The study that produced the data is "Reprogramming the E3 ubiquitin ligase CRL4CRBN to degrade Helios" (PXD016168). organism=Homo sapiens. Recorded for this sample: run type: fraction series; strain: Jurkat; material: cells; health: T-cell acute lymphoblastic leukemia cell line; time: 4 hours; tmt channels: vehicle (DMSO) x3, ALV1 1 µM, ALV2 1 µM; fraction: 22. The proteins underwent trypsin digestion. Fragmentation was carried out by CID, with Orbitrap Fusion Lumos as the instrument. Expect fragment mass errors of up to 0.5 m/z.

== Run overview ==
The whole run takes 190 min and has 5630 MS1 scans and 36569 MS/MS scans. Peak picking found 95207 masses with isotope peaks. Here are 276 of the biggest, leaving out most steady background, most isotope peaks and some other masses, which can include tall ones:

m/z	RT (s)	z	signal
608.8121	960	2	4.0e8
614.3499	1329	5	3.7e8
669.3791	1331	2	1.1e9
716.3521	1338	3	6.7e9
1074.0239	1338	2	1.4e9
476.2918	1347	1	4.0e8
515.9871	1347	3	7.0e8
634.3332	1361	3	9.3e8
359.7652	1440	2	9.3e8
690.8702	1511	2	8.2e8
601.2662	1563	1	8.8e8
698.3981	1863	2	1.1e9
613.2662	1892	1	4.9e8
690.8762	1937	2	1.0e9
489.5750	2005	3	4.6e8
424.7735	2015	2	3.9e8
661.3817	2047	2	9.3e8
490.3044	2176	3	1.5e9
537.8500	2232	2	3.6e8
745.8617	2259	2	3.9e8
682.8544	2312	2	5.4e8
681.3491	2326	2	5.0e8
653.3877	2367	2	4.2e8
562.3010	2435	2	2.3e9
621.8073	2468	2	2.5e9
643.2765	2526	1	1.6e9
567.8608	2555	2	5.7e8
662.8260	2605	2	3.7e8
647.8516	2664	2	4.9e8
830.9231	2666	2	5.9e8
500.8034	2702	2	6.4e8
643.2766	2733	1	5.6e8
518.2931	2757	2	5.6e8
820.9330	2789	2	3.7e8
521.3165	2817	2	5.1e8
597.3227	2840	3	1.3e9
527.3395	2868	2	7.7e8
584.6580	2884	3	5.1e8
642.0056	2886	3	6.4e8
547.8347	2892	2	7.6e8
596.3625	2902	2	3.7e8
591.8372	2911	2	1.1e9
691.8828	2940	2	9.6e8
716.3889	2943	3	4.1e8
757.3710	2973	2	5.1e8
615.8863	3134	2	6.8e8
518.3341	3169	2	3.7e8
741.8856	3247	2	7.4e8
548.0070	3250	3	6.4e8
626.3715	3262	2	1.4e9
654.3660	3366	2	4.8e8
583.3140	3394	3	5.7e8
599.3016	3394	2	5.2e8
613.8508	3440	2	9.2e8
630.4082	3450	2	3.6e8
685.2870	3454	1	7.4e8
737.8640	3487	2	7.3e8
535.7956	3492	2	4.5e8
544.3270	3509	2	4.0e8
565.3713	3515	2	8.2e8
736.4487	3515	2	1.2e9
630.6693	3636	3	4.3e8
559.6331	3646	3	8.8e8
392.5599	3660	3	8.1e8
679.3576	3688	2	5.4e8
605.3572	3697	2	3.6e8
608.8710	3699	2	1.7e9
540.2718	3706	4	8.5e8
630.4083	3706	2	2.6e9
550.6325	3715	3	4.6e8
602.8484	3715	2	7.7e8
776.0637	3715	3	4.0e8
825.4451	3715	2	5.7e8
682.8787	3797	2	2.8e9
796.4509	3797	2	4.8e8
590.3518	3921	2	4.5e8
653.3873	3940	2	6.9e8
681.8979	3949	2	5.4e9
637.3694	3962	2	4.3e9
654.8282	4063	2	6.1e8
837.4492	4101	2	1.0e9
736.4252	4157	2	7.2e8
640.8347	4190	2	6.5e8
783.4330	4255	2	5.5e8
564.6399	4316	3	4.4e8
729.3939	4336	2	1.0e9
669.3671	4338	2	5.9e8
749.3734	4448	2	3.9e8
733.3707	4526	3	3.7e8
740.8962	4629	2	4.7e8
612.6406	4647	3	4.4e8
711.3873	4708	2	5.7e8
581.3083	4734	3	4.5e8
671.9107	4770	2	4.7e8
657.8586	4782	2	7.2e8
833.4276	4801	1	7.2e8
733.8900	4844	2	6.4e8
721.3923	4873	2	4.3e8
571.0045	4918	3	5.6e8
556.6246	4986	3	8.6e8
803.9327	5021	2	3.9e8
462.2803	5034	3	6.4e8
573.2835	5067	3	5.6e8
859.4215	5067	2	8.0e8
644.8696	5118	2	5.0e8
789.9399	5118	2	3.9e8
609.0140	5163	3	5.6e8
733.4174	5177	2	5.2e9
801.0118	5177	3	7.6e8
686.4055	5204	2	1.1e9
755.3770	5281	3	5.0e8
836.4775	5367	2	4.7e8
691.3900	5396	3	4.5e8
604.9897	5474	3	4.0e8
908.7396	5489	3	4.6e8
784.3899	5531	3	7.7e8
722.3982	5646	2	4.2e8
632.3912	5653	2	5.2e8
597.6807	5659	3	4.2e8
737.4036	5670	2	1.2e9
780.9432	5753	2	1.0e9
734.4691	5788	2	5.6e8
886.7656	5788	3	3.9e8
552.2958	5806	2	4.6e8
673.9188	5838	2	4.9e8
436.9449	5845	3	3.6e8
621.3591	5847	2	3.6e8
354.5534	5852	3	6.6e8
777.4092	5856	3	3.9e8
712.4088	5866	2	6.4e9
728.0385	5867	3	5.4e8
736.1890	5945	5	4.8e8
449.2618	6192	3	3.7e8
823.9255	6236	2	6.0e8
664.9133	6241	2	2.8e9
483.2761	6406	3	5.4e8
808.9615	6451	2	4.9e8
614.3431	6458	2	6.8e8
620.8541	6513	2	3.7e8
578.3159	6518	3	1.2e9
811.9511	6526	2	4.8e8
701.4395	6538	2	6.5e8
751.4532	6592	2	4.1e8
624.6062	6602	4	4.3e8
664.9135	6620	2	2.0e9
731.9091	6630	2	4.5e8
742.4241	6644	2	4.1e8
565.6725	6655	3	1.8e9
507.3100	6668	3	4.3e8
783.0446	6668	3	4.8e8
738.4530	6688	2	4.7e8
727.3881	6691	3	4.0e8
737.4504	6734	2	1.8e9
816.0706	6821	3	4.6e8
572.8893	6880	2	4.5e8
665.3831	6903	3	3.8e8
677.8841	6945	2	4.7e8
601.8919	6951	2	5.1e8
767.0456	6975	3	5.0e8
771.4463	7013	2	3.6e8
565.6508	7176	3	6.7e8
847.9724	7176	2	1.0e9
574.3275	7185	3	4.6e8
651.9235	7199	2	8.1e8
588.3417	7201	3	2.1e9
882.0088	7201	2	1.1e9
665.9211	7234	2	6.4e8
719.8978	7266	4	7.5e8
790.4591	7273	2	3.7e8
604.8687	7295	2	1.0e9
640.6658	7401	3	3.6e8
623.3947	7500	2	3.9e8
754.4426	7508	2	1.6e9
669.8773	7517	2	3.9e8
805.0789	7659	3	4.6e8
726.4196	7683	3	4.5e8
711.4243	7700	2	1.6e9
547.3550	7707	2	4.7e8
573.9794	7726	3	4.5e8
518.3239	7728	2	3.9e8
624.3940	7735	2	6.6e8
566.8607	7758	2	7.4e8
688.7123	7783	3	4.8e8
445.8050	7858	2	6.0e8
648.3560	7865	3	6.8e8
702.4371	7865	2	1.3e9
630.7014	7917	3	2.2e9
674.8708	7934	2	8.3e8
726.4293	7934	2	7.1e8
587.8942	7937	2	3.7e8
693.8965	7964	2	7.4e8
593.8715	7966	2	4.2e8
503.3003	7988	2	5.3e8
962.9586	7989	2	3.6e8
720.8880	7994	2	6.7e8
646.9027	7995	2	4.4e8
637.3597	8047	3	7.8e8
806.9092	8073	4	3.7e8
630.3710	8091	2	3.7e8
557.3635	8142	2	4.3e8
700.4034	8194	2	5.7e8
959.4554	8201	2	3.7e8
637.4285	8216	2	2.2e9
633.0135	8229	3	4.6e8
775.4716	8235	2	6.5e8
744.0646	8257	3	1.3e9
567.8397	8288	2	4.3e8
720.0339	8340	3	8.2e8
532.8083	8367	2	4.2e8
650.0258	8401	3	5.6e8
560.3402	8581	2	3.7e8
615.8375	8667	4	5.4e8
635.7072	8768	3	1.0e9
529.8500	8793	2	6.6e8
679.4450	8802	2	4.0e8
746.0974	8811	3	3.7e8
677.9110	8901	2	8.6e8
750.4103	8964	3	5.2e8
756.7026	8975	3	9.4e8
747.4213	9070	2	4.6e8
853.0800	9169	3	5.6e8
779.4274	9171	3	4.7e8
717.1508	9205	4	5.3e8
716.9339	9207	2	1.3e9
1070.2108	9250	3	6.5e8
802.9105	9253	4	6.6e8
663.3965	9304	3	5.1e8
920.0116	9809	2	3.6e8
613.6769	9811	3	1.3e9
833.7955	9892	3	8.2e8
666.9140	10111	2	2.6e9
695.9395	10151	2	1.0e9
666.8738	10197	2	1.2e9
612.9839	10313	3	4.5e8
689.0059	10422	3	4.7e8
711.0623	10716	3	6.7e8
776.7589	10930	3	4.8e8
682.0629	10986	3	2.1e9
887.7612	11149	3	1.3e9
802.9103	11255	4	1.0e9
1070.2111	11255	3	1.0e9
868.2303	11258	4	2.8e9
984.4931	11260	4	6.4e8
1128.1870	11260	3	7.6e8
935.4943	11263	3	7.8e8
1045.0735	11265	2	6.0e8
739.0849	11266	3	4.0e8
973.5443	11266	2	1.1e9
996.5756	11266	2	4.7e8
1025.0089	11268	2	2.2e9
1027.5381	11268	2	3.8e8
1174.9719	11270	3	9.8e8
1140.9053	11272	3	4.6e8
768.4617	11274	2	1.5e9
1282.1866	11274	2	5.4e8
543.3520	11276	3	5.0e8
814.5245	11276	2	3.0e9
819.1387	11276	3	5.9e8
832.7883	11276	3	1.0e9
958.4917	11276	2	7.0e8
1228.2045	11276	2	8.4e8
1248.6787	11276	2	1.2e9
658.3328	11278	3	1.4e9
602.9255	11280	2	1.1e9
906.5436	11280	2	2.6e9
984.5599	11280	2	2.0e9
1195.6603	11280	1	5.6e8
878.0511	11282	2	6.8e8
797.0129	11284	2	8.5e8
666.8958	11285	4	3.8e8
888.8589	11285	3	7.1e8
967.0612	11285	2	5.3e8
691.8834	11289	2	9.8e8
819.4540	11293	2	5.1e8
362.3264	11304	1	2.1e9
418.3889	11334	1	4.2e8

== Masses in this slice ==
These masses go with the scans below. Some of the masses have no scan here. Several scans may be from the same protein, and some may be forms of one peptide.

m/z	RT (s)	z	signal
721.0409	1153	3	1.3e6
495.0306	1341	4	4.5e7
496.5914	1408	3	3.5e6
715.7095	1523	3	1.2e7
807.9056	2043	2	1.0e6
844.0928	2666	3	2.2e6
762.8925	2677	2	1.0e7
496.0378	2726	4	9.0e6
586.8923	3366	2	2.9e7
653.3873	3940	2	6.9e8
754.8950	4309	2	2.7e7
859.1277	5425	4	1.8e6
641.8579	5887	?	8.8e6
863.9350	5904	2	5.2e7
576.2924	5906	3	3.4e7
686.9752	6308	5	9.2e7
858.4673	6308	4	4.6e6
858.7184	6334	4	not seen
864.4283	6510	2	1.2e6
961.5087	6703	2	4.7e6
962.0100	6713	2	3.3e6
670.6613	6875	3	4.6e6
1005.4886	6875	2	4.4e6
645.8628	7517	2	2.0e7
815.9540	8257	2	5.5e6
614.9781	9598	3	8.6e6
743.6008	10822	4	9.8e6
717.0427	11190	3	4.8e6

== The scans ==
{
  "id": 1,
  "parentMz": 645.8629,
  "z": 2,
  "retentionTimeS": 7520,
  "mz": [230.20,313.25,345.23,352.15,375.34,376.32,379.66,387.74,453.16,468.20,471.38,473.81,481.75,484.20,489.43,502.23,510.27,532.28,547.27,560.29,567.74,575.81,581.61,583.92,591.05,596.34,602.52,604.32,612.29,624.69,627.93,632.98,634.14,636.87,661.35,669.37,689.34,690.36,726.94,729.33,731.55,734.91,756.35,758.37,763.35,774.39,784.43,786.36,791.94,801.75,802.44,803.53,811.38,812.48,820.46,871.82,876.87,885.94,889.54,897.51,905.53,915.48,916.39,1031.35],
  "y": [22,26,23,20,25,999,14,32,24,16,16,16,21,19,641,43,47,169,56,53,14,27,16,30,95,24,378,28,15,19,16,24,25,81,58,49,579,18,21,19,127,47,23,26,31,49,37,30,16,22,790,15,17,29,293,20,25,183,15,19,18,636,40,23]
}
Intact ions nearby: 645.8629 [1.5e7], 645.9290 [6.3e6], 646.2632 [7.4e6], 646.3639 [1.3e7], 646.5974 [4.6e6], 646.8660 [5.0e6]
What each peak is: 376.32 (y1 or b3) | 489.43 (y2) | 636.87 (parent-18^2+) | 774.39 (a7) | 802.44 (y5 or b7) | 915.48 (y6 or b8)
Putative peptide: (ac)-M(ox)SVLSPEIK(tmt) (prob. 0.35)
From: Putative uncharacterized protein C8orf89 (C8orf89, P0DMQ9), if the peptide is right

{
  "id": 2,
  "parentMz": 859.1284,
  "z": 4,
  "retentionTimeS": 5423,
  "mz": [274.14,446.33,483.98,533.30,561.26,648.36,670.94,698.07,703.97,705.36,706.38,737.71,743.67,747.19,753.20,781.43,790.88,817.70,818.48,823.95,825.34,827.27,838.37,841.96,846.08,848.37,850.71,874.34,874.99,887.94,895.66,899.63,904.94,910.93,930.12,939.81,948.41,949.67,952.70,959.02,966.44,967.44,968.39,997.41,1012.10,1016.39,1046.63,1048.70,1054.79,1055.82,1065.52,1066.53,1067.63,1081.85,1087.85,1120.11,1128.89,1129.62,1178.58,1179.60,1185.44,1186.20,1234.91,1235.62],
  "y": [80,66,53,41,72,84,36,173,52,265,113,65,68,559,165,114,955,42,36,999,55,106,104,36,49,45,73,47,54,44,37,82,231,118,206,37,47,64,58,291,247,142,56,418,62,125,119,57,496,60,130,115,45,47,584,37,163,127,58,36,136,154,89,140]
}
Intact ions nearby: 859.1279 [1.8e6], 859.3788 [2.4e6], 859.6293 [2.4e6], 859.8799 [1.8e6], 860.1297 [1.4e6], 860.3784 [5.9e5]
What each peak is: 274.14 (y2) | 446.33 (y4) | 483.98 (y9^2+) | 533.30 (y10^2+) | 561.26 (y5) | 648.36 (y6) | 670.94 (b10^2+) | 705.36 (y7) | 706.38 (y7 M+1) | 874.34 (b6) | 948.41 (y9-18) | 966.44 (y9) | 1054.79 (b17^2+) | 1065.52 (y10) | 1128.89 (b18^2+) | 1178.58 (y11) | 1179.60 (y11 M+1) | 1185.44 (b19^2+) | 1234.91 (b20^2+)
Putative peptide: (tmt)-YGHTEGHTEVC(cam)FDDSGSFIVTC(cam)GSDGDVR (prob. 0.99)
From: WD repeat and HMG-box DNA-binding protein 1 (WDHD1, O75717)

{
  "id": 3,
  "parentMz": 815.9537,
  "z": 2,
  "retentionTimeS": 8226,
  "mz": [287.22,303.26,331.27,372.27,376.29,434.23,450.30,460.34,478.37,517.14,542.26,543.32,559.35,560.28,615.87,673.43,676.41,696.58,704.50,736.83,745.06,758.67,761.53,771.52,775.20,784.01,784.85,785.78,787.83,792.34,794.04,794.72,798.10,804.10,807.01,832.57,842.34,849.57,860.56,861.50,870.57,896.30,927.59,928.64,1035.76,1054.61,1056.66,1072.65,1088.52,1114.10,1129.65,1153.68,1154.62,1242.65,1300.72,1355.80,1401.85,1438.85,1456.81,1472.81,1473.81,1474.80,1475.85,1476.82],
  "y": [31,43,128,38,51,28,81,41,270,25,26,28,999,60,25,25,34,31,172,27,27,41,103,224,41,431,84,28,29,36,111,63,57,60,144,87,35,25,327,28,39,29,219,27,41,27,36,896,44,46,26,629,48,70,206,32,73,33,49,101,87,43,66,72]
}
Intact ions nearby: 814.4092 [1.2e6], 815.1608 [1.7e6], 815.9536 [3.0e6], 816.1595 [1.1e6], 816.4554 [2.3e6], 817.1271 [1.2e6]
What each peak is: 303.26 (a1) | 331.27 (b1) | 372.27 (y3-17) | 450.30 (a2) | 460.34 (b2-18) | 478.37 (b2) | 559.35 (y5) | 560.28 (y5 M+1) | 676.41 (a4) | 704.50 (b4) | 761.53 (b5) | 771.52 (y7) | 807.01 (parent-18^2+) | 832.57 (a6) | 860.56 (b6) | 861.50 (b6 M+1) | 870.57 (y8) | 927.59 (y9) | 928.64 (y9 M+1) | 1054.61 (b8-18) | 1056.66 (y10) | 1072.65 (b8) | 1129.65 (b9) | 1153.68 (y11) | 1154.62 (y11 M+1) | 1242.65 (b10) | 1300.72 (y12) | 1355.80 (b11) | 1438.85 (b12-18) | 1456.81 (b12)
Putative peptide: (tmt)-TFPEGVPDGILTR (prob. 0.99)
From: WD repeat and HMG-box DNA-binding protein 1 (WDHD1, O75717)

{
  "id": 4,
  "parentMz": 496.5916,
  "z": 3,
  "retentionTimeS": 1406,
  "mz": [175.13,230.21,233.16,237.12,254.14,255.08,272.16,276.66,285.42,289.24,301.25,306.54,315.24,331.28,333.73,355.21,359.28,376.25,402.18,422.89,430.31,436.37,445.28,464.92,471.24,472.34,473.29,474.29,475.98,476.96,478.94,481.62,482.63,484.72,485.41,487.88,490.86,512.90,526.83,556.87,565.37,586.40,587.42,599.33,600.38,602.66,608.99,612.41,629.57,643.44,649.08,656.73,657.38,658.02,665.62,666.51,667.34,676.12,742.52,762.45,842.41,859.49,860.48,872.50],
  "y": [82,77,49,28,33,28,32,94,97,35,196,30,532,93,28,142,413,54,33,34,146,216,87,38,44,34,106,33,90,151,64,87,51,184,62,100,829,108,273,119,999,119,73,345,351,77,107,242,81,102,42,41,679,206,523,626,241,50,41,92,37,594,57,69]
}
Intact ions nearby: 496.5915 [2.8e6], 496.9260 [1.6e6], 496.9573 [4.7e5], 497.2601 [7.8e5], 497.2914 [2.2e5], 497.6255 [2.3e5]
What each peak is: 175.13 (y1) | 272.16 (y2-17) | 289.24 (y2) | 315.24 (b3^2+) | 331.28 (a1) | 359.28 (b1) | 430.31 (y6^2+) | 436.37 (y3) | 445.28 (a2 or b5^2+) | 473.29 (b2) | 474.29 (b2 M+1) | 490.86 (parent-18^3+) | 526.83 (b6^2+) | 565.37 (y8^2+) | 599.33 (y4) | 600.38 (b7^2+) | 612.41 (b3-17) | 657.38 (b8^2+) | 762.45 (y5) | 842.41 (y6-17) | 859.49 (y6) | 860.48 (y6 M+1) | 872.50 (b5-17)
Putative peptide: (tmt)-ENRPYYFNR (prob. 0.99)
From: mRNA (2'-O-methyladenosine-N(6)-)-methyltransferase (PCIF1, Q9H4Z3)

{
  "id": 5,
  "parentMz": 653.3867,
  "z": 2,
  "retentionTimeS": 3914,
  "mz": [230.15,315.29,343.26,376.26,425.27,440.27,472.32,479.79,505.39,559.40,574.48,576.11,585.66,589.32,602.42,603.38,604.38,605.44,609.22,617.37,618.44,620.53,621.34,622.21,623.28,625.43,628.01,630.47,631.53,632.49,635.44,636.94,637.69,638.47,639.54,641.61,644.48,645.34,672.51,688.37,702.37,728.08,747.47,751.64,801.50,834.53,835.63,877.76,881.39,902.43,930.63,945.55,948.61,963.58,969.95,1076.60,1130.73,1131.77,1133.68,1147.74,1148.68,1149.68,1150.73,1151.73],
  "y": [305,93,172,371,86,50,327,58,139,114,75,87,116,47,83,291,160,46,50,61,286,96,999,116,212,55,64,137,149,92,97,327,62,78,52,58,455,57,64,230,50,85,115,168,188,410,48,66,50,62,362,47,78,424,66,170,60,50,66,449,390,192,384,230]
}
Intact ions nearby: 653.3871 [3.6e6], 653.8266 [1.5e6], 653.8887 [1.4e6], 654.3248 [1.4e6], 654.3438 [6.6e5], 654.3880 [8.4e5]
What each peak is: 315.29 (a1) | 343.26 (b1) | 376.26 (y1) | 472.32 (b2) | 505.39 (y2) | 559.40 (b3) | 618.44 (y3) | 644.48 (parent-18^2+) | 688.37 (b4) | 747.47 (y4) | 801.50 (b5) | 834.53 (y5) | 835.63 (y5 M+1) | 930.63 (b6) | 945.55 (y6-18) | 963.58 (y6)
Putative peptide: (tmt)-LESEIEK(tmt) (prob. 0.85); else (tmt)-IESELEK(tmt) (prob. 0.15)
From: Transcription regulator protein BACH1 (BACH1, O14867) (or a close relative)

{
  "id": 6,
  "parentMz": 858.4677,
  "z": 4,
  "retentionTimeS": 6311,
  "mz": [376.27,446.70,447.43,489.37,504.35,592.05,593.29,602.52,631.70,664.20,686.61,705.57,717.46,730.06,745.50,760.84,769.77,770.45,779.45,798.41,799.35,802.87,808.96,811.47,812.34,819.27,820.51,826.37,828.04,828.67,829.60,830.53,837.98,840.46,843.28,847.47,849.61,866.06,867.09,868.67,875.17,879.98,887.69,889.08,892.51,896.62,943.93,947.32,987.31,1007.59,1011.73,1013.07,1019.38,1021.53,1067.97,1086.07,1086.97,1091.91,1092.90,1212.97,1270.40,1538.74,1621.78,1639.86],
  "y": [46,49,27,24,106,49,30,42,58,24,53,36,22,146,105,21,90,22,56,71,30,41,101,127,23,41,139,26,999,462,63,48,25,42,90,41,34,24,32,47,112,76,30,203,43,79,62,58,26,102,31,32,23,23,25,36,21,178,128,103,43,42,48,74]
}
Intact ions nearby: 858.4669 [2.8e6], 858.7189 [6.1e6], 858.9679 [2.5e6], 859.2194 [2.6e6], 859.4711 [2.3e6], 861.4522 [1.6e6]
What each peak is: 376.27 (y1) | 489.37 (y2) | 504.35 (b6^2+) | 602.52 (y3) | 686.61 (y7^2+) | 705.57 (b10^2+) | 730.06 (y8^2+) | 745.50 (y15-18^3+) | 769.77 (b11^2+ or y16-17^3+) | 808.96 (y17^3+) | 811.47 (b12-18^2+ or y5-17) | 820.51 (b12^2+) | 828.04 (y10^2+) | 828.67 (y5) | 829.60 (y5 M+1) | 889.08 (b13^2+) | 892.51 (b5) | 896.62 (y11^2+) | 947.32 (y12^2+) | 987.31 (b15^2+) | 1007.59 (b6) | 1011.73 (y13^2+) | 1212.97 (y17^2+) | 1270.40 (y18^2+) | 1538.74 (b11) | 1639.86 (b12)
Putative peptide: (tmt)-VYREDDTATEETHPVSWK(tmt)PEIIK(tmt) (prob. 0.99)
From: Pleiotropic regulator 1 (PLRG1, O43660)

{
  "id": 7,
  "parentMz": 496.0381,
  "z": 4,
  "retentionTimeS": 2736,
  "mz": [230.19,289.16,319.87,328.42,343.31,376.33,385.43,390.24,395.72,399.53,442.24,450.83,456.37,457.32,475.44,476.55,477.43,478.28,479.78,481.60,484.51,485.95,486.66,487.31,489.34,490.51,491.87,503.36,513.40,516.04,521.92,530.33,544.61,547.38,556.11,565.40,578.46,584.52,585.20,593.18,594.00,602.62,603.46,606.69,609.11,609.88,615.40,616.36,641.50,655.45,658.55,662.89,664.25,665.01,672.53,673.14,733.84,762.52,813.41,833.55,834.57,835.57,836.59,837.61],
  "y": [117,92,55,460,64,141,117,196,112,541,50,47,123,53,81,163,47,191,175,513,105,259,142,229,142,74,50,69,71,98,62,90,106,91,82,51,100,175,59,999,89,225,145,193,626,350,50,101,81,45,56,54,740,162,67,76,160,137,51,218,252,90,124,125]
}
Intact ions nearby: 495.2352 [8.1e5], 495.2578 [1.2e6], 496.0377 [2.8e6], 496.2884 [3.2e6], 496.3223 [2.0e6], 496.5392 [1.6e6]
What each peak is: 289.16 (y3) | 328.42 (y6^2+) | 343.31 (b1) | 399.53 (b5^2+) | 456.37 (b2) | 476.55 (b7^2+) | 513.40 (b3) | 516.04 (y9^2+ or b8-18^2+) | 544.61 (y10^2+) | 593.18 (y11^2+) | 606.69 (b9^2+) | 641.50 (b4) | 655.45 (y6) | 664.25 (b10^2+)
Putative peptide: (tmt)-LLGQRPGPYDRPIGGR (prob. 0.99)
From: Heterogeneous nuclear ribonucleoprotein H3 (HNRNPH3, P31942)

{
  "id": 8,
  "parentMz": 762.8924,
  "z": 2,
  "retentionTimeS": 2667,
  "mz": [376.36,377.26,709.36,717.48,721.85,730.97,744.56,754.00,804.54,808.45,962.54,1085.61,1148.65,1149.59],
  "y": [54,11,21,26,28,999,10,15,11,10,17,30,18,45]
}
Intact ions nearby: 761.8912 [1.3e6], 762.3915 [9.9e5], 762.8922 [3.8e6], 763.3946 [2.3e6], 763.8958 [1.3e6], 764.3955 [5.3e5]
What each peak is: 376.36 (y1) | 717.48 (y4) | 804.54 (y5) | 808.45 (b5) | 962.54 (y7) | 1148.65 (y8) | 1149.59 (b8)
Putative peptide: (tmt)-M(ox)WGTSPEDK(tmt) (prob. 0.90)
From: mRNA (2'-O-methyladenosine-N(6)-)-methyltransferase (PCIF1, Q9H4Z3)

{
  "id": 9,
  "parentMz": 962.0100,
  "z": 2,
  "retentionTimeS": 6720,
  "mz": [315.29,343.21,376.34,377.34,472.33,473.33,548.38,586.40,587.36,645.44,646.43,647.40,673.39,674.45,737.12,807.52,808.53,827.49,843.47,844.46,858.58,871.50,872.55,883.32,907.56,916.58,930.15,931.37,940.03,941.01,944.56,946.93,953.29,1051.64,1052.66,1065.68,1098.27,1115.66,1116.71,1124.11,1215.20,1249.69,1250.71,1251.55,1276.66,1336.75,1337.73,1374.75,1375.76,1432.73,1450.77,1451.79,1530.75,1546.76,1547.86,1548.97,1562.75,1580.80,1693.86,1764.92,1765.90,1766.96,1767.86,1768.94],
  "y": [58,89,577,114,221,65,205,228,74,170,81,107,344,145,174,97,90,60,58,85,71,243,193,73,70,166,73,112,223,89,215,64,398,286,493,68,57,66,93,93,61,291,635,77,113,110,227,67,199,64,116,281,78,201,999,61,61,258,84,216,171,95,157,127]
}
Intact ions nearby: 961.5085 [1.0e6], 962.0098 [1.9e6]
What each peak is: 315.29 (a1) | 343.21 (b1) | 376.34 (y1) | 377.34 (y1 M+1) | 472.33 (b2) | 548.38 (y3) | 586.40 (b3) | 587.36 (b3 M+1) | 645.44 (a4) | 647.40 (y4) | 673.39 (b4) | 674.45 (b4 M+1) | 807.52 (y5) | 843.47 (a6) | 871.50 (b6) | 1051.64 (y7) | 1115.66 (b8) | 1249.69 (y9) | 1336.75 (y10) | 1374.75 (b10) | 1432.73 (y11-18) | 1450.77 (y11) | 1546.76 (b12) | 1562.75 (y12-17)
Putative peptide: (tmt)-IENSPTPFC(cam)VGDK(tmt) selected as M+1 (prob. 0.95)
From: Small RNA 2'-O-methyltransferase (HENMT1, Q5T8I9)

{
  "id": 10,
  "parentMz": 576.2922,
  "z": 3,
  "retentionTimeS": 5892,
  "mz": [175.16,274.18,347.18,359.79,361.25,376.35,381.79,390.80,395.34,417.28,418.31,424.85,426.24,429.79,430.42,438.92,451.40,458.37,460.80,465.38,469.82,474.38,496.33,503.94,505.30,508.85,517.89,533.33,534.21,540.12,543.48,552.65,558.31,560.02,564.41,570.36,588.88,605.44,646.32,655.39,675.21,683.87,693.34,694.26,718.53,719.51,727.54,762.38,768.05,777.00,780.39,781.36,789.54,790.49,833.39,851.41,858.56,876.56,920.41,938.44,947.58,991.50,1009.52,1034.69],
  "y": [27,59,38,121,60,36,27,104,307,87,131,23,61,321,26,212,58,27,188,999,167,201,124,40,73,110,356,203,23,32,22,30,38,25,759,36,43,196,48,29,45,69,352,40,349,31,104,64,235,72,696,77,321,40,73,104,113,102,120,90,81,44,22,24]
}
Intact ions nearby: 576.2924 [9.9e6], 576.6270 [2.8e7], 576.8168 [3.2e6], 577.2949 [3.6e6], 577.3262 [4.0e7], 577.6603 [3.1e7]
What each peak is: 175.16 (y1) | 274.18 (y2) | 347.18 (y6^2+) | 359.79 (b4^2+) | 361.25 (y3) | 390.80 (y7^2+) | 395.34 (b5^2+) | 417.28 (y8-18^2+) | 418.31 (y4) | 426.24 (y8^2+) | 430.42 (a2) | 438.92 (b6^2+) | 458.37 (b2) | 460.80 (y9-18^2+) | 465.38 (b7-18^2+) | 469.82 (y9^2+) | 474.38 (b7^2+) | 496.33 (y10-18^2+) | 505.30 (y10^2+) | 508.85 (b8-18^2+) | 517.89 (b8^2+) | 533.33 (y5) | 534.21 (y5 M+1) | 588.88 (b9-18^2+) | 605.44 (b3) | 646.32 (b10-18^2+) | 655.39 (b10^2+) | 693.34 (y6) | 694.26 (y6 M+1) | 718.53 (b4) | 719.51 (b4 M+1) | 727.54 (b12^2+) | 762.38 (y7-18) | 768.05 (b13-18^2+) | 777.00 (b13^2+) | 780.39 (y7) | 781.36 (y7 M+1) | 789.54 (b5) | 790.49 (b5 M+1) | 833.39 (y8-18) | 851.41 (y8) | 858.56 (b6-18) | 876.56 (b6) | 920.41 (y9-18) | 938.44 (y9) | 947.58 (b7) | 991.50 (y10-18) | 1009.52 (y10) | 1034.69 (b8)
Putative peptide: (tmt)-DIFLASASC(cam)DGSVR (prob. 0.99)
From: WD repeat and HMG-box DNA-binding protein 1 (WDHD1, O75717)

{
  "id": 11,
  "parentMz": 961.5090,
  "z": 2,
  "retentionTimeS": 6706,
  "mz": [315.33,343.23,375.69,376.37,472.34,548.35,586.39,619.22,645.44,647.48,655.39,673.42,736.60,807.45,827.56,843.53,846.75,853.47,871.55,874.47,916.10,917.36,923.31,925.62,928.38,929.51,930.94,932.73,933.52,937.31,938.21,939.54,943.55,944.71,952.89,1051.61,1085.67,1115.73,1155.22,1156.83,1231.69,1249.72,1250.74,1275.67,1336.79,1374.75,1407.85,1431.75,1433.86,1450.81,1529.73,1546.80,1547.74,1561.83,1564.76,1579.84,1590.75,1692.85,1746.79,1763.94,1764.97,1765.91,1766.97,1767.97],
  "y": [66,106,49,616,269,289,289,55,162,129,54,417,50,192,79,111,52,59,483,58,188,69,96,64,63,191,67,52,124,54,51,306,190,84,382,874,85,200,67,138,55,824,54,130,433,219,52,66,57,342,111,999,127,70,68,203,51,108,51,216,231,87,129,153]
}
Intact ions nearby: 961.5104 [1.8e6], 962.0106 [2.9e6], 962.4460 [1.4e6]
What each peak is: 315.33 (a1) | 343.23 (b1) | 376.37 (y1) | 472.34 (b2) | 548.35 (y3) | 586.39 (b3) | 645.44 (a4) | 647.48 (y4) | 655.39 (b4-18) | 673.42 (b4) | 807.45 (y5) | 843.53 (a6) | 853.47 (b6-18) | 871.55 (b6) | 952.89 (parent-18^2+) | 1051.61 (y7) | 1115.73 (b8) | 1231.69 (y9-18) | 1249.72 (y9) | 1250.74 (y9 M+1) | 1275.67 (b9) | 1336.79 (y10) | 1374.75 (b10) | 1431.75 (b11) | 1433.86 (y11-17) | 1450.81 (y11) | 1529.73 (b12-17) | 1546.80 (b12) | 1547.74 (b12 M+1) | 1561.83 (y12-18) | 1579.84 (y12)
Putative peptide: (tmt)-IENSPTPFC(cam)VGDK(tmt) (prob. 0.99)
From: Small RNA 2'-O-methyltransferase (HENMT1, Q5T8I9)

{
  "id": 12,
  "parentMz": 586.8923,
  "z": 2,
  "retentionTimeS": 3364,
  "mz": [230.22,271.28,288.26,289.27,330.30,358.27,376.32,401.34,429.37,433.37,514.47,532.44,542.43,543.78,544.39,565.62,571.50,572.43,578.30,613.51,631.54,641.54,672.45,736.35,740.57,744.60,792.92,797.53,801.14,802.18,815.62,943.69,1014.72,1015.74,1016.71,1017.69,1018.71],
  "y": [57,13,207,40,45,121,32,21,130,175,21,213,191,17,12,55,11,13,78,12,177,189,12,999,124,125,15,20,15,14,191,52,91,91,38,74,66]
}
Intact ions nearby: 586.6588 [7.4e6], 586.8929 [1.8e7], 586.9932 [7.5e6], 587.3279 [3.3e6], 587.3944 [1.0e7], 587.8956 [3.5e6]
What each peak is: 330.30 (a1) | 358.27 (b1) | 376.32 (y1) | 401.34 (a2) | 429.37 (b2) | 433.37 (y2) | 532.44 (y3) | 542.43 (b3) | 631.54 (y4) | 641.54 (b4) | 740.57 (b5) | 744.60 (y5) | 815.62 (y6)
Putative peptide: (tmt)-QALVVGK(tmt) (prob. 0.99)
From: Bargin (BARGIN, Q6ZT62) (or a close relative)

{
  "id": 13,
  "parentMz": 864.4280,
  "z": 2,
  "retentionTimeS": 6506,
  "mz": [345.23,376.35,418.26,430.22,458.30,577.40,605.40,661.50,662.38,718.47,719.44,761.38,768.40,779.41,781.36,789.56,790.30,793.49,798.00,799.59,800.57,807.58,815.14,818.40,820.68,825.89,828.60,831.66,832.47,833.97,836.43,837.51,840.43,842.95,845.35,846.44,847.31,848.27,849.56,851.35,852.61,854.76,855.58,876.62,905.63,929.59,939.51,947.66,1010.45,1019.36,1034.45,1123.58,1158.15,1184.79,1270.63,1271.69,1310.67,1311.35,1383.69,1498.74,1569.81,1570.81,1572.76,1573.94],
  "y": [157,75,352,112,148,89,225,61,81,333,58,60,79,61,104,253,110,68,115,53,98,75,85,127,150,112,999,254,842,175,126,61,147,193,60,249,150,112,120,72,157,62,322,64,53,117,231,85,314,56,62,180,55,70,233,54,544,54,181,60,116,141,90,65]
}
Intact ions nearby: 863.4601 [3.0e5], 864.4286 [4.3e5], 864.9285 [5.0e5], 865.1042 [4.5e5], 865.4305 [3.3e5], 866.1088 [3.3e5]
What each peak is: no assignments
Putative peptide: no peptide assigned

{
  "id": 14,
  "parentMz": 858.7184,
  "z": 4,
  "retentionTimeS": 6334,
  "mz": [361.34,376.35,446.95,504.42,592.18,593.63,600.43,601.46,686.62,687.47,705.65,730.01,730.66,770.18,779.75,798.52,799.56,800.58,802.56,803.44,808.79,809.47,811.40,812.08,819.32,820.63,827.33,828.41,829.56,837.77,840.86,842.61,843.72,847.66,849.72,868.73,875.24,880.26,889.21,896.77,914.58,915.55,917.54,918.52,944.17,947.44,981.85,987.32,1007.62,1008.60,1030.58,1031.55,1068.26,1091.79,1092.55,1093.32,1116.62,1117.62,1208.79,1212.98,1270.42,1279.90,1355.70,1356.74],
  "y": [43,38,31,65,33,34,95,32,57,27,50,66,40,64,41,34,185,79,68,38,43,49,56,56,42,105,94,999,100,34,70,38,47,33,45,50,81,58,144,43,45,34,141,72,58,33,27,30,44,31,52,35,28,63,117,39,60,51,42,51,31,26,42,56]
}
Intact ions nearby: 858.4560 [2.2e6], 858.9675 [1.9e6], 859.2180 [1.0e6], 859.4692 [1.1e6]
What each peak is: 376.35 (y1) | 820.63 (b12^2+) | 828.41 (y5) | 829.56 (y5 M+1) | 889.21 (b13^2+) | 896.77 (y11^2+) | 1007.62 (b6) | 1008.60 (b6 M+1) | 1030.58 (b16^2+) | 1270.42 (y18^2+)
Putative peptide: (tmt)-VYREDDTATEETHPVSWK(tmt)PEIIK(tmt) selected as M+1 (prob. 0.99)
From: Pleiotropic regulator 1 (PLRG1, O43660)

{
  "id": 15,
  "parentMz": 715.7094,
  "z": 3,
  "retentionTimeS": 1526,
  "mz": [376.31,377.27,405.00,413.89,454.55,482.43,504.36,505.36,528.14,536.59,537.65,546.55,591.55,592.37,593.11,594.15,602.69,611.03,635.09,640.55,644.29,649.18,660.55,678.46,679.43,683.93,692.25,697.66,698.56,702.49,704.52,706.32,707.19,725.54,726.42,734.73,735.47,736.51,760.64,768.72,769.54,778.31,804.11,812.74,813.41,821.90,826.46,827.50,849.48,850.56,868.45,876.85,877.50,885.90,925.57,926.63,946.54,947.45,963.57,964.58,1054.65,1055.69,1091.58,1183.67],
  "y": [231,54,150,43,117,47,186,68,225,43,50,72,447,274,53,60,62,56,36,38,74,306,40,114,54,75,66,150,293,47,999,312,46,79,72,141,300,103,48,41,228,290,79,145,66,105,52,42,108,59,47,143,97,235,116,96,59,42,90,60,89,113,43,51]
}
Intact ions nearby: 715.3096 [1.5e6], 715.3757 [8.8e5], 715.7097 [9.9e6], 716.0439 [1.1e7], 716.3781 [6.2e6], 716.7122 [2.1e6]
What each peak is: 376.31 (y1) | 377.27 (y1 M+1) | 413.89 (b5^2+) | 482.43 (y7^2+) | 504.36 (y2) | 505.36 (y2 M+1) | 528.14 (b7^2+) | 546.55 (y8^2+) | 591.55 (y3) | 611.03 (y9^2+) | 649.18 (b9^2+) | 678.46 (y4) | 679.43 (y4 M+1) | 706.32 (b10^2+) | 734.73 (b11^2+) | 735.47 (y5) | 736.51 (y5 M+1) | 778.31 (b12^2+) | 826.46 (b5) | 849.48 (y6) | 850.56 (y6 M+1) | 885.90 (b14^2+) | 925.57 (b6) | 946.54 (y7-17) | 947.45 (y7-17 M+1) | 963.57 (y7) | 964.58 (y7 M+1) | 1054.65 (b7) | 1091.58 (y8)
Putative peptide: (tmt)-HNLMTVEQNNGSSQK(tmt) (prob. 0.99)
From: Serine/threonine-protein kinase PRP4 homolog (PRP4K, Q13523)

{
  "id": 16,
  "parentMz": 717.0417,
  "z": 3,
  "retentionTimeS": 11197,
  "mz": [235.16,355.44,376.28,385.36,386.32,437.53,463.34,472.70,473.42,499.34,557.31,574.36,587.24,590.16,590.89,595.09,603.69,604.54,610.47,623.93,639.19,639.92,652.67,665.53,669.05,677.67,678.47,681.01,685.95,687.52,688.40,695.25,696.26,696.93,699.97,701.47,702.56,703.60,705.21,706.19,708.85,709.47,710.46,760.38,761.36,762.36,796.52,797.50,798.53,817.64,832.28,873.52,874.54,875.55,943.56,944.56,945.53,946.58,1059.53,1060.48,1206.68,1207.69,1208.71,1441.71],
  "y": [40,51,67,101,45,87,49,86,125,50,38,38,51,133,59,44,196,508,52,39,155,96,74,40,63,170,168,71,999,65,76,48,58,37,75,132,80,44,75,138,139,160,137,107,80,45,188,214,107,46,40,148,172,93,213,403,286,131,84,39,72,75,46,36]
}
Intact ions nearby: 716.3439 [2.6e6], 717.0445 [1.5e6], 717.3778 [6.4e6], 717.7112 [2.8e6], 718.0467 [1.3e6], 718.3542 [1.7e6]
What each peak is: 355.44 (y6^2+) | 385.36 (y3) | 463.34 (y8-18^2+) | 472.70 (y8^2+) | 473.42 (b7^2+) | 499.34 (y4) | 603.69 (b9^2+) | 677.67 (b10^2+) | 685.95 (y12-18^2+) | 709.47 (y6) | 760.38 (b12-18^2+) | 796.52 (y7) | 874.54 (b6 or y15^2+) | 943.56 (y8) | 1059.53 (b8) | 1060.48 (b8 M+1) | 1206.68 (b9)
Putative peptide: (tmt)-ATEN(deam)DIANFFSPLNPIR (prob. 0.80)
From: Heterogeneous nuclear ribonucleoprotein H3 (HNRNPH3, P31942), if the peptide is right

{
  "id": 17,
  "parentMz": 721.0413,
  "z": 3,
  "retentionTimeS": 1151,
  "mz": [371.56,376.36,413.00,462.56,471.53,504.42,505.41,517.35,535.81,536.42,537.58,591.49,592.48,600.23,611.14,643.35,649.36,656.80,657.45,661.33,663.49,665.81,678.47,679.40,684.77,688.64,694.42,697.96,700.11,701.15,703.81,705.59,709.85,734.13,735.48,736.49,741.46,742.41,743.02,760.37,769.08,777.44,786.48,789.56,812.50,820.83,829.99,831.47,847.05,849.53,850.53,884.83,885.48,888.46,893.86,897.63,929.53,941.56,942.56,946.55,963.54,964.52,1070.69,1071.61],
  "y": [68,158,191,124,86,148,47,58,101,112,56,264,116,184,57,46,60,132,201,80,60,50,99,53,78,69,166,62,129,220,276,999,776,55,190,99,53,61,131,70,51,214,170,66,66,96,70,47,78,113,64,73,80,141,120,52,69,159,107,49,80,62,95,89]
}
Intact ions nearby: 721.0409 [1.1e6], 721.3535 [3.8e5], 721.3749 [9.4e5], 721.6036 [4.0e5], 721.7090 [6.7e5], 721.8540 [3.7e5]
Relative to scan 15, the neutral mass is about 16.00 Da heavier. Recurring here: scan 15's y1, y2, y3, y4, y5, y6 and y7. Shifted by that mass, divided by the ion's charge: scan 15's b6 to 941.56, b7 to 1070.69, b7^2+ to 535.81, b9^2+ to 656.80, b11^2+ to 742.41.
What each peak is: 376.36 (y1) | 471.53 (b6^2+) | 504.42 (y2) | 505.41 (y2 M+1) | 535.81 (b7^2+) | 591.49 (y3) | 592.48 (y3 M+1) | 656.80 (b9^2+) | 678.47 (y4) | 679.40 (y4 M+1) | 735.48 (y5) | 736.49 (y5 M+1) | 741.46 (b4) | 742.41 (b11^2+) | 831.47 (y6-18) | 849.53 (y6) | 850.53 (y6 M+1) | 941.56 (b6) | 942.56 (b6 M+1) | 946.55 (y7-17) | 963.54 (y7) | 964.52 (y7 M+1) | 1070.69 (b7)
Putative peptide: (tmt)-HNLM(ox)TVEQNNGSSQK(tmt) (prob. 0.99)
From: Serine/threonine-protein kinase PRP4 homolog (PRP4K, Q13523)

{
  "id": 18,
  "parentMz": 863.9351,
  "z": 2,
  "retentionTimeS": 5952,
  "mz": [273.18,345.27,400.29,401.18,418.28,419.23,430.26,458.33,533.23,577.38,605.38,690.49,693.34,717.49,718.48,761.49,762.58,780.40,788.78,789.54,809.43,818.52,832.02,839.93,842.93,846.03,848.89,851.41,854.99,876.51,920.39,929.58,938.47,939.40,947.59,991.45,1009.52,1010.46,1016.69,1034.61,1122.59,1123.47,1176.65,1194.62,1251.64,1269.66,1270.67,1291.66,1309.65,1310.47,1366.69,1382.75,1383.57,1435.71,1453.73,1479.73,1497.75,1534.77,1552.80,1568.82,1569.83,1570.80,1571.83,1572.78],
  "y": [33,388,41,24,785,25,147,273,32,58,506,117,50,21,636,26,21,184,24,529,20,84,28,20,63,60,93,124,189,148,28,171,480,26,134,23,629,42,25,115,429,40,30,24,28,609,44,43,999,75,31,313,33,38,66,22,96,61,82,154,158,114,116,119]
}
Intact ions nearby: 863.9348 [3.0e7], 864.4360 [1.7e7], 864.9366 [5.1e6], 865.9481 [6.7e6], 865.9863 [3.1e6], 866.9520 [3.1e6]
Same neutral mass as scan 10, at another charge. Shared peaks include that scan's b8, y4, y5, y6, y7, y8, y9 and y10.
What each peak is: 345.27 (b1) | 400.29 (y4-18) | 418.28 (y4) | 419.23 (y4 M+1) | 430.26 (a2) | 458.33 (b2) | 533.23 (y5) | 577.38 (a3) | 605.38 (b3) | 690.49 (a4) | 693.34 (y6) | 718.48 (b4) | 761.49 (a5) | 780.40 (y7) | 789.54 (b5) | 851.41 (y8) | 854.99 (parent-18^2+) | 876.51 (b6) | 920.39 (y9-18) | 929.58 (b7-18) | 938.47 (y9) | 939.40 (y9 M+1) | 947.59 (b7) | 991.45 (y10-18) | 1009.52 (y10) | 1010.46 (y10 M+1) | 1016.69 (b8-18) | 1034.61 (b8) | 1122.59 (y11) | 1123.47 (y11 M+1) | 1176.65 (b9-18) | 1194.62 (b9) | 1251.64 (y12-18) | 1269.66 (y12) | 1270.67 (y12 M+1) | 1291.66 (b10-18) | 1309.65 (b10) | 1310.47 (b10 M+1) | 1366.69 (b11) | 1382.75 (y13) | 1383.57 (y13 M+1) | 1435.71 (b12-18) | 1453.73 (b12) | 1534.77 (b13-18) | 1552.80 (b13)
Putative peptide: (tmt)-DIFLASASC(cam)DGSVR (prob. 0.99)
From: WD repeat and HMG-box DNA-binding protein 1 (WDHD1, O75717)

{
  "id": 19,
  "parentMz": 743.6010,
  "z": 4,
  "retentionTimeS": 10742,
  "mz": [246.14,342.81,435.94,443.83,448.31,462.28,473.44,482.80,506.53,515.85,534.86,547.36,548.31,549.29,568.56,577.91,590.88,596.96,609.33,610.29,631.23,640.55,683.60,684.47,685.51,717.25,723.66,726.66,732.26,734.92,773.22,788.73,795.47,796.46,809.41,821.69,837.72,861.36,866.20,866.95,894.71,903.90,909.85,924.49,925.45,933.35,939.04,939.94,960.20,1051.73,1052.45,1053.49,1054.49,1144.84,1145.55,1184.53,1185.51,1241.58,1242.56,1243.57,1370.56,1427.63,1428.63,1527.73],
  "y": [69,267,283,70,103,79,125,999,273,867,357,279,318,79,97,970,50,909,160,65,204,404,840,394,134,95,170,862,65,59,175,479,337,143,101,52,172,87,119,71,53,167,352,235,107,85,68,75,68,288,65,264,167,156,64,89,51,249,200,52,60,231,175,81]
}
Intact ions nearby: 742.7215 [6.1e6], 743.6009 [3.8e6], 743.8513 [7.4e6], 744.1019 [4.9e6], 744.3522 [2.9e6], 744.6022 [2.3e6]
What each peak is: no assignments
Putative peptide: none found

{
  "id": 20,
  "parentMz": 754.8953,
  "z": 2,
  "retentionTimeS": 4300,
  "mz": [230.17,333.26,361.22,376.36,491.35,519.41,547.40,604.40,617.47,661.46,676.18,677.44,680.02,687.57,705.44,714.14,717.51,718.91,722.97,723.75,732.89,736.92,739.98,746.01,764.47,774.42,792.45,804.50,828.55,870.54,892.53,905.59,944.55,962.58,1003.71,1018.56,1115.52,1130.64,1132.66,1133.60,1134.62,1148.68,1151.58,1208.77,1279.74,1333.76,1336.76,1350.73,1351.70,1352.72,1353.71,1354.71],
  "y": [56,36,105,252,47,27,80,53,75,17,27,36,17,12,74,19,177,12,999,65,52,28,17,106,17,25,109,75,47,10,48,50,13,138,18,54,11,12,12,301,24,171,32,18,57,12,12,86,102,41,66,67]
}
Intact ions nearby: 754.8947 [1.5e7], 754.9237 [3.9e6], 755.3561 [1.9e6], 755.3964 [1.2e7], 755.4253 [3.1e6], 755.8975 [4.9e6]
Relative to scan 8, this peptide measures about 15.99 Da lighter. Recurring here: scan 8's y1, y4, y5, y7 and y8. Moved by the same mass: scan 8's b5 to 792.45, b8 to 1133.60.
What each peak is: 333.26 (a1) | 361.22 (b1) | 376.36 (y1) | 491.35 (y2) | 519.41 (a2) | 547.40 (b2) | 604.40 (b3) | 677.44 (a4) | 705.44 (b4) | 717.51 (y4) | 746.01 (parent-18^2+) | 774.42 (b5-18) | 792.45 (b5) | 804.50 (y5) | 905.59 (y6) | 944.55 (y7-18) | 962.58 (y7) | 1018.56 (b7) | 1130.64 (y8-18) | 1133.60 (b8) | 1134.62 (b8 M+1) | 1148.68 (y8)
Putative peptide: (tmt)-MWGTSPEDK(tmt) (prob. 0.99)
From: mRNA (2'-O-methyladenosine-N(6)-)-methyltransferase (PCIF1, Q9H4Z3)

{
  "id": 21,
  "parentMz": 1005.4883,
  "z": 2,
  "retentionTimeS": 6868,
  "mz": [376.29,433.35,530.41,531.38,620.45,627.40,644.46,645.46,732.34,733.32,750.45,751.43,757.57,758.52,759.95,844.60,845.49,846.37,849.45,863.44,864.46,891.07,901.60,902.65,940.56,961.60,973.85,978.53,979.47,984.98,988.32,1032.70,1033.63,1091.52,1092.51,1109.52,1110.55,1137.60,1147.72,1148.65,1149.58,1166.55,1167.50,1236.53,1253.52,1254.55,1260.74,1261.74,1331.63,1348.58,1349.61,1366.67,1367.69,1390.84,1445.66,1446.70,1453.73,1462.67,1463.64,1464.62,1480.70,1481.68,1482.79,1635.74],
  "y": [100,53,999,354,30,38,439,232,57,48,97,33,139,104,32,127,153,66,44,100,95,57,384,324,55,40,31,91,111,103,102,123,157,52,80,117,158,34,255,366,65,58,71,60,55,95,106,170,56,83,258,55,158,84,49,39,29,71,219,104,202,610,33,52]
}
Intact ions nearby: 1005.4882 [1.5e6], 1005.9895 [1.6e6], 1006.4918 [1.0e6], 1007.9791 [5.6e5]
What each peak is: 376.29 (y1) | 433.35 (y2) | 530.41 (y3) | 531.38 (y3 M+1) | 627.40 (y4-17) | 644.46 (y4) | 645.46 (y4 M+1) | 732.34 (b6-18) | 750.45 (b6) | 751.43 (b6 M+1) | 757.57 (y5) | 844.60 (y6) | 845.49 (b7-18) | 863.44 (b7) | 901.60 (y7) | 978.53 (b8) | 1032.70 (y8) | 1091.52 (b9-18) | 1092.51 (b9-17) | 1109.52 (b9) | 1147.72 (y9) | 1166.55 (b10) | 1236.53 (b11-17) | 1253.52 (b11) | 1260.74 (y10) | 1348.58 (b12-18) | 1349.61 (b12-17) | 1366.67 (b12) | 1462.67 (b13-18) | 1463.64 (b13-17) | 1464.62 (b13-17 M+1) | 1480.70 (b13)
Putative peptide: TEFDQEIDMGSLNPGK(tmt) (prob. 0.99)
From: Hexokinase-2 (HK2, P52789)

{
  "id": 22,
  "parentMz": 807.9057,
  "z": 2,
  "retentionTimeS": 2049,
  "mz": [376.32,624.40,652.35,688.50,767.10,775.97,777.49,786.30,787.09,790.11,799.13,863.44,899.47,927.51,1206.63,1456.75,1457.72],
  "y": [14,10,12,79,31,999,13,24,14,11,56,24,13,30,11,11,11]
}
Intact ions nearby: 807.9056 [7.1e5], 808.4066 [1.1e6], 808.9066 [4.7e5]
What each peak is: 376.32 (y1) | 624.40 (a3) | 652.35 (b3) | 688.50 (y5) | 799.13 (parent-18^2+) | 927.51 (b5)
Putative peptide: (tmt)-DC(cam)FM(ox)QPGGTK(tmt) (prob. 0.90)
From: Zinc finger CCHC domain-containing protein 17 (ZCCHC17, Q9NP64)

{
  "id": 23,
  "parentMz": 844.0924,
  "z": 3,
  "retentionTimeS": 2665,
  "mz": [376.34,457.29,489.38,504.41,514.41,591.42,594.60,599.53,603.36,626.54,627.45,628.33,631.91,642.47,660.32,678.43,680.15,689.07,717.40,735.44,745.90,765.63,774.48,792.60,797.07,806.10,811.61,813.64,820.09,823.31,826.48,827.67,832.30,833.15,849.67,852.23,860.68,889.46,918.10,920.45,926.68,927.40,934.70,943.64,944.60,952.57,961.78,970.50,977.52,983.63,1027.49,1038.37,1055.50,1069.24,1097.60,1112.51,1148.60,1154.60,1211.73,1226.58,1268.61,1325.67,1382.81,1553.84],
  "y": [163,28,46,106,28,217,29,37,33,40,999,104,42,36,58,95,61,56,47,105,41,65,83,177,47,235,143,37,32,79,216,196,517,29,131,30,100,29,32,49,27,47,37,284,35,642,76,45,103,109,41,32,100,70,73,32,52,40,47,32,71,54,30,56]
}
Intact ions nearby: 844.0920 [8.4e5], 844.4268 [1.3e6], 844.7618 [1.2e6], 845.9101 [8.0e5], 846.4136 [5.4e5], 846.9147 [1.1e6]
What each peak is: 376.34 (y1) | 457.29 (b2) | 489.38 (y9^2+) | 504.41 (y2) | 514.41 (b3) | 591.42 (y3) | 603.36 (y12^2+) | 627.45 (b4) | 628.33 (b4 M+1) | 631.91 (y13^2+) | 678.43 (y4) | 689.07 (y15^2+) | 735.44 (y5) | 745.90 (y17^2+) | 774.48 (y18^2+ or y6-18) | 792.60 (y6) | 797.07 (b18-18^2+) | 806.10 (b18^2+) | 811.61 (b6) | 832.30 (y19^2+) | 849.67 (y7) | 860.68 (y20^2+) | 889.46 (b21-18^2+) | 918.10 (b22-18^2+) | 920.45 (y8) | 943.64 (y22-18^2+) | 952.57 (y22^2+) | 970.50 (b23^2+) | 977.52 (y9) | 983.63 (b8) | 1097.60 (b10) | 1148.60 (y11) | 1154.60 (b11) | 1211.73 (b12) | 1268.61 (b13) | 1325.67 (b14) | 1382.81 (b15) | 1553.84 (b17)
Putative peptide: (tmt)-INGIPSGDGGGGGGGGNGAGGGSSQK(tmt) (prob. 0.99)
From: Myotubularin-related protein 10 (MTMR10, Q9NXD2)

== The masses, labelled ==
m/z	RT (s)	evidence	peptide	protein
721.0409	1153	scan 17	(tmt)-HNLM(ox)TVEQNNGSSQK(tmt)	PRP4K
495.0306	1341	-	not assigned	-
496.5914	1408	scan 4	(tmt)-ENRPYYFNR	PCIF1
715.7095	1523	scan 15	(tmt)-HNLMTVEQNNGSSQK(tmt)	PRP4K
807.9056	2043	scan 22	(tmt)-DC(cam)FM(ox)QPGGTK(tmt)	ZCCHC17
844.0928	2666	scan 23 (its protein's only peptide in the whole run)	(tmt)-INGIPSGDGGGGGGGGNGAGGGSSQK(tmt)	MTMR10 (rests on one peptide)
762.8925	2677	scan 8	(tmt)-M(ox)WGTSPEDK(tmt)	PCIF1
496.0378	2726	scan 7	(tmt)-LLGQRPGPYDRPIGGR	HNRNPH3
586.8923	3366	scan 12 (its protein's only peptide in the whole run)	(tmt)-QALVVGK(tmt)	BARGIN (or a close relative) (rests on one peptide)
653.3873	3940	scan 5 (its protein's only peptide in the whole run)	(tmt)-LESEIEK(tmt)	BACH1 (or a close relative) (rests on one peptide)
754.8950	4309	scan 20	(tmt)-MWGTSPEDK(tmt)	PCIF1
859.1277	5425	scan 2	(tmt)-YGHTEGHTEVC(cam)FDDSGSFIVTC(cam)GSDGDVR	WDHD1
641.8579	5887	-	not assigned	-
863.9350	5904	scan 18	(tmt)-DIFLASASC(cam)DGSVR	WDHD1
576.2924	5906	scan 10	(tmt)-DIFLASASC(cam)DGSVR	WDHD1
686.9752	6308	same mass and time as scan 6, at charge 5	(tmt)-VYREDDTATEETHPVSWK(tmt)PEIIK(tmt)	PLRG1
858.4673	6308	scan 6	(tmt)-VYREDDTATEETHPVSWK(tmt)PEIIK(tmt)	PLRG1
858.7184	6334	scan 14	(tmt)-VYREDDTATEETHPVSWK(tmt)PEIIK(tmt) selected as M+1	PLRG1
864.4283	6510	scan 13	not assigned	-
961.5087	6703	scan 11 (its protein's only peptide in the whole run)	(tmt)-IENSPTPFC(cam)VGDK(tmt)	HENMT1 (rests on one peptide)
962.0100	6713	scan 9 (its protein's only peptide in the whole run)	(tmt)-IENSPTPFC(cam)VGDK(tmt) selected as M+1	HENMT1 (rests on one peptide)
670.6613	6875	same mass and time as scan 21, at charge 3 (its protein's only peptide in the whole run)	TEFDQEIDMGSLNPGK(tmt)	HK2 (rests on one peptide)
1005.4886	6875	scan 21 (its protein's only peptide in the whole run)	TEFDQEIDMGSLNPGK(tmt)	HK2 (rests on one peptide)
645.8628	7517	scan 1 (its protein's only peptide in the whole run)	(ac)-M(ox)SVLSPEIK(tmt) (only a guess)	C8orf89, if the peptide is right (rests on one peptide)
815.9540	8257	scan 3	(tmt)-TFPEGVPDGILTR	WDHD1
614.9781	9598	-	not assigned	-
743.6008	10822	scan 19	not assigned	-
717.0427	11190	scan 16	(tmt)-ATEN(deam)DIANFFSPLNPIR (uncertain)	HNRNPH3, if the peptide is right

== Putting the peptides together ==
- Scans 2, 3, 10 and 18: 3 peptides of WD repeat and HMG-box DNA-binding protein 1 (WDHD1, O75717). These scans cover residues 10-38, 80-92 and 148-161 of its 1129 residues.
- Scans 4, 8 and 20: 2 peptides of mRNA (2'-O-methyladenosine-N(6)-)-methyltransferase (PCIF1, Q9H4Z3). These scans cover residues 57-65 and 155-163 of its 704 residues.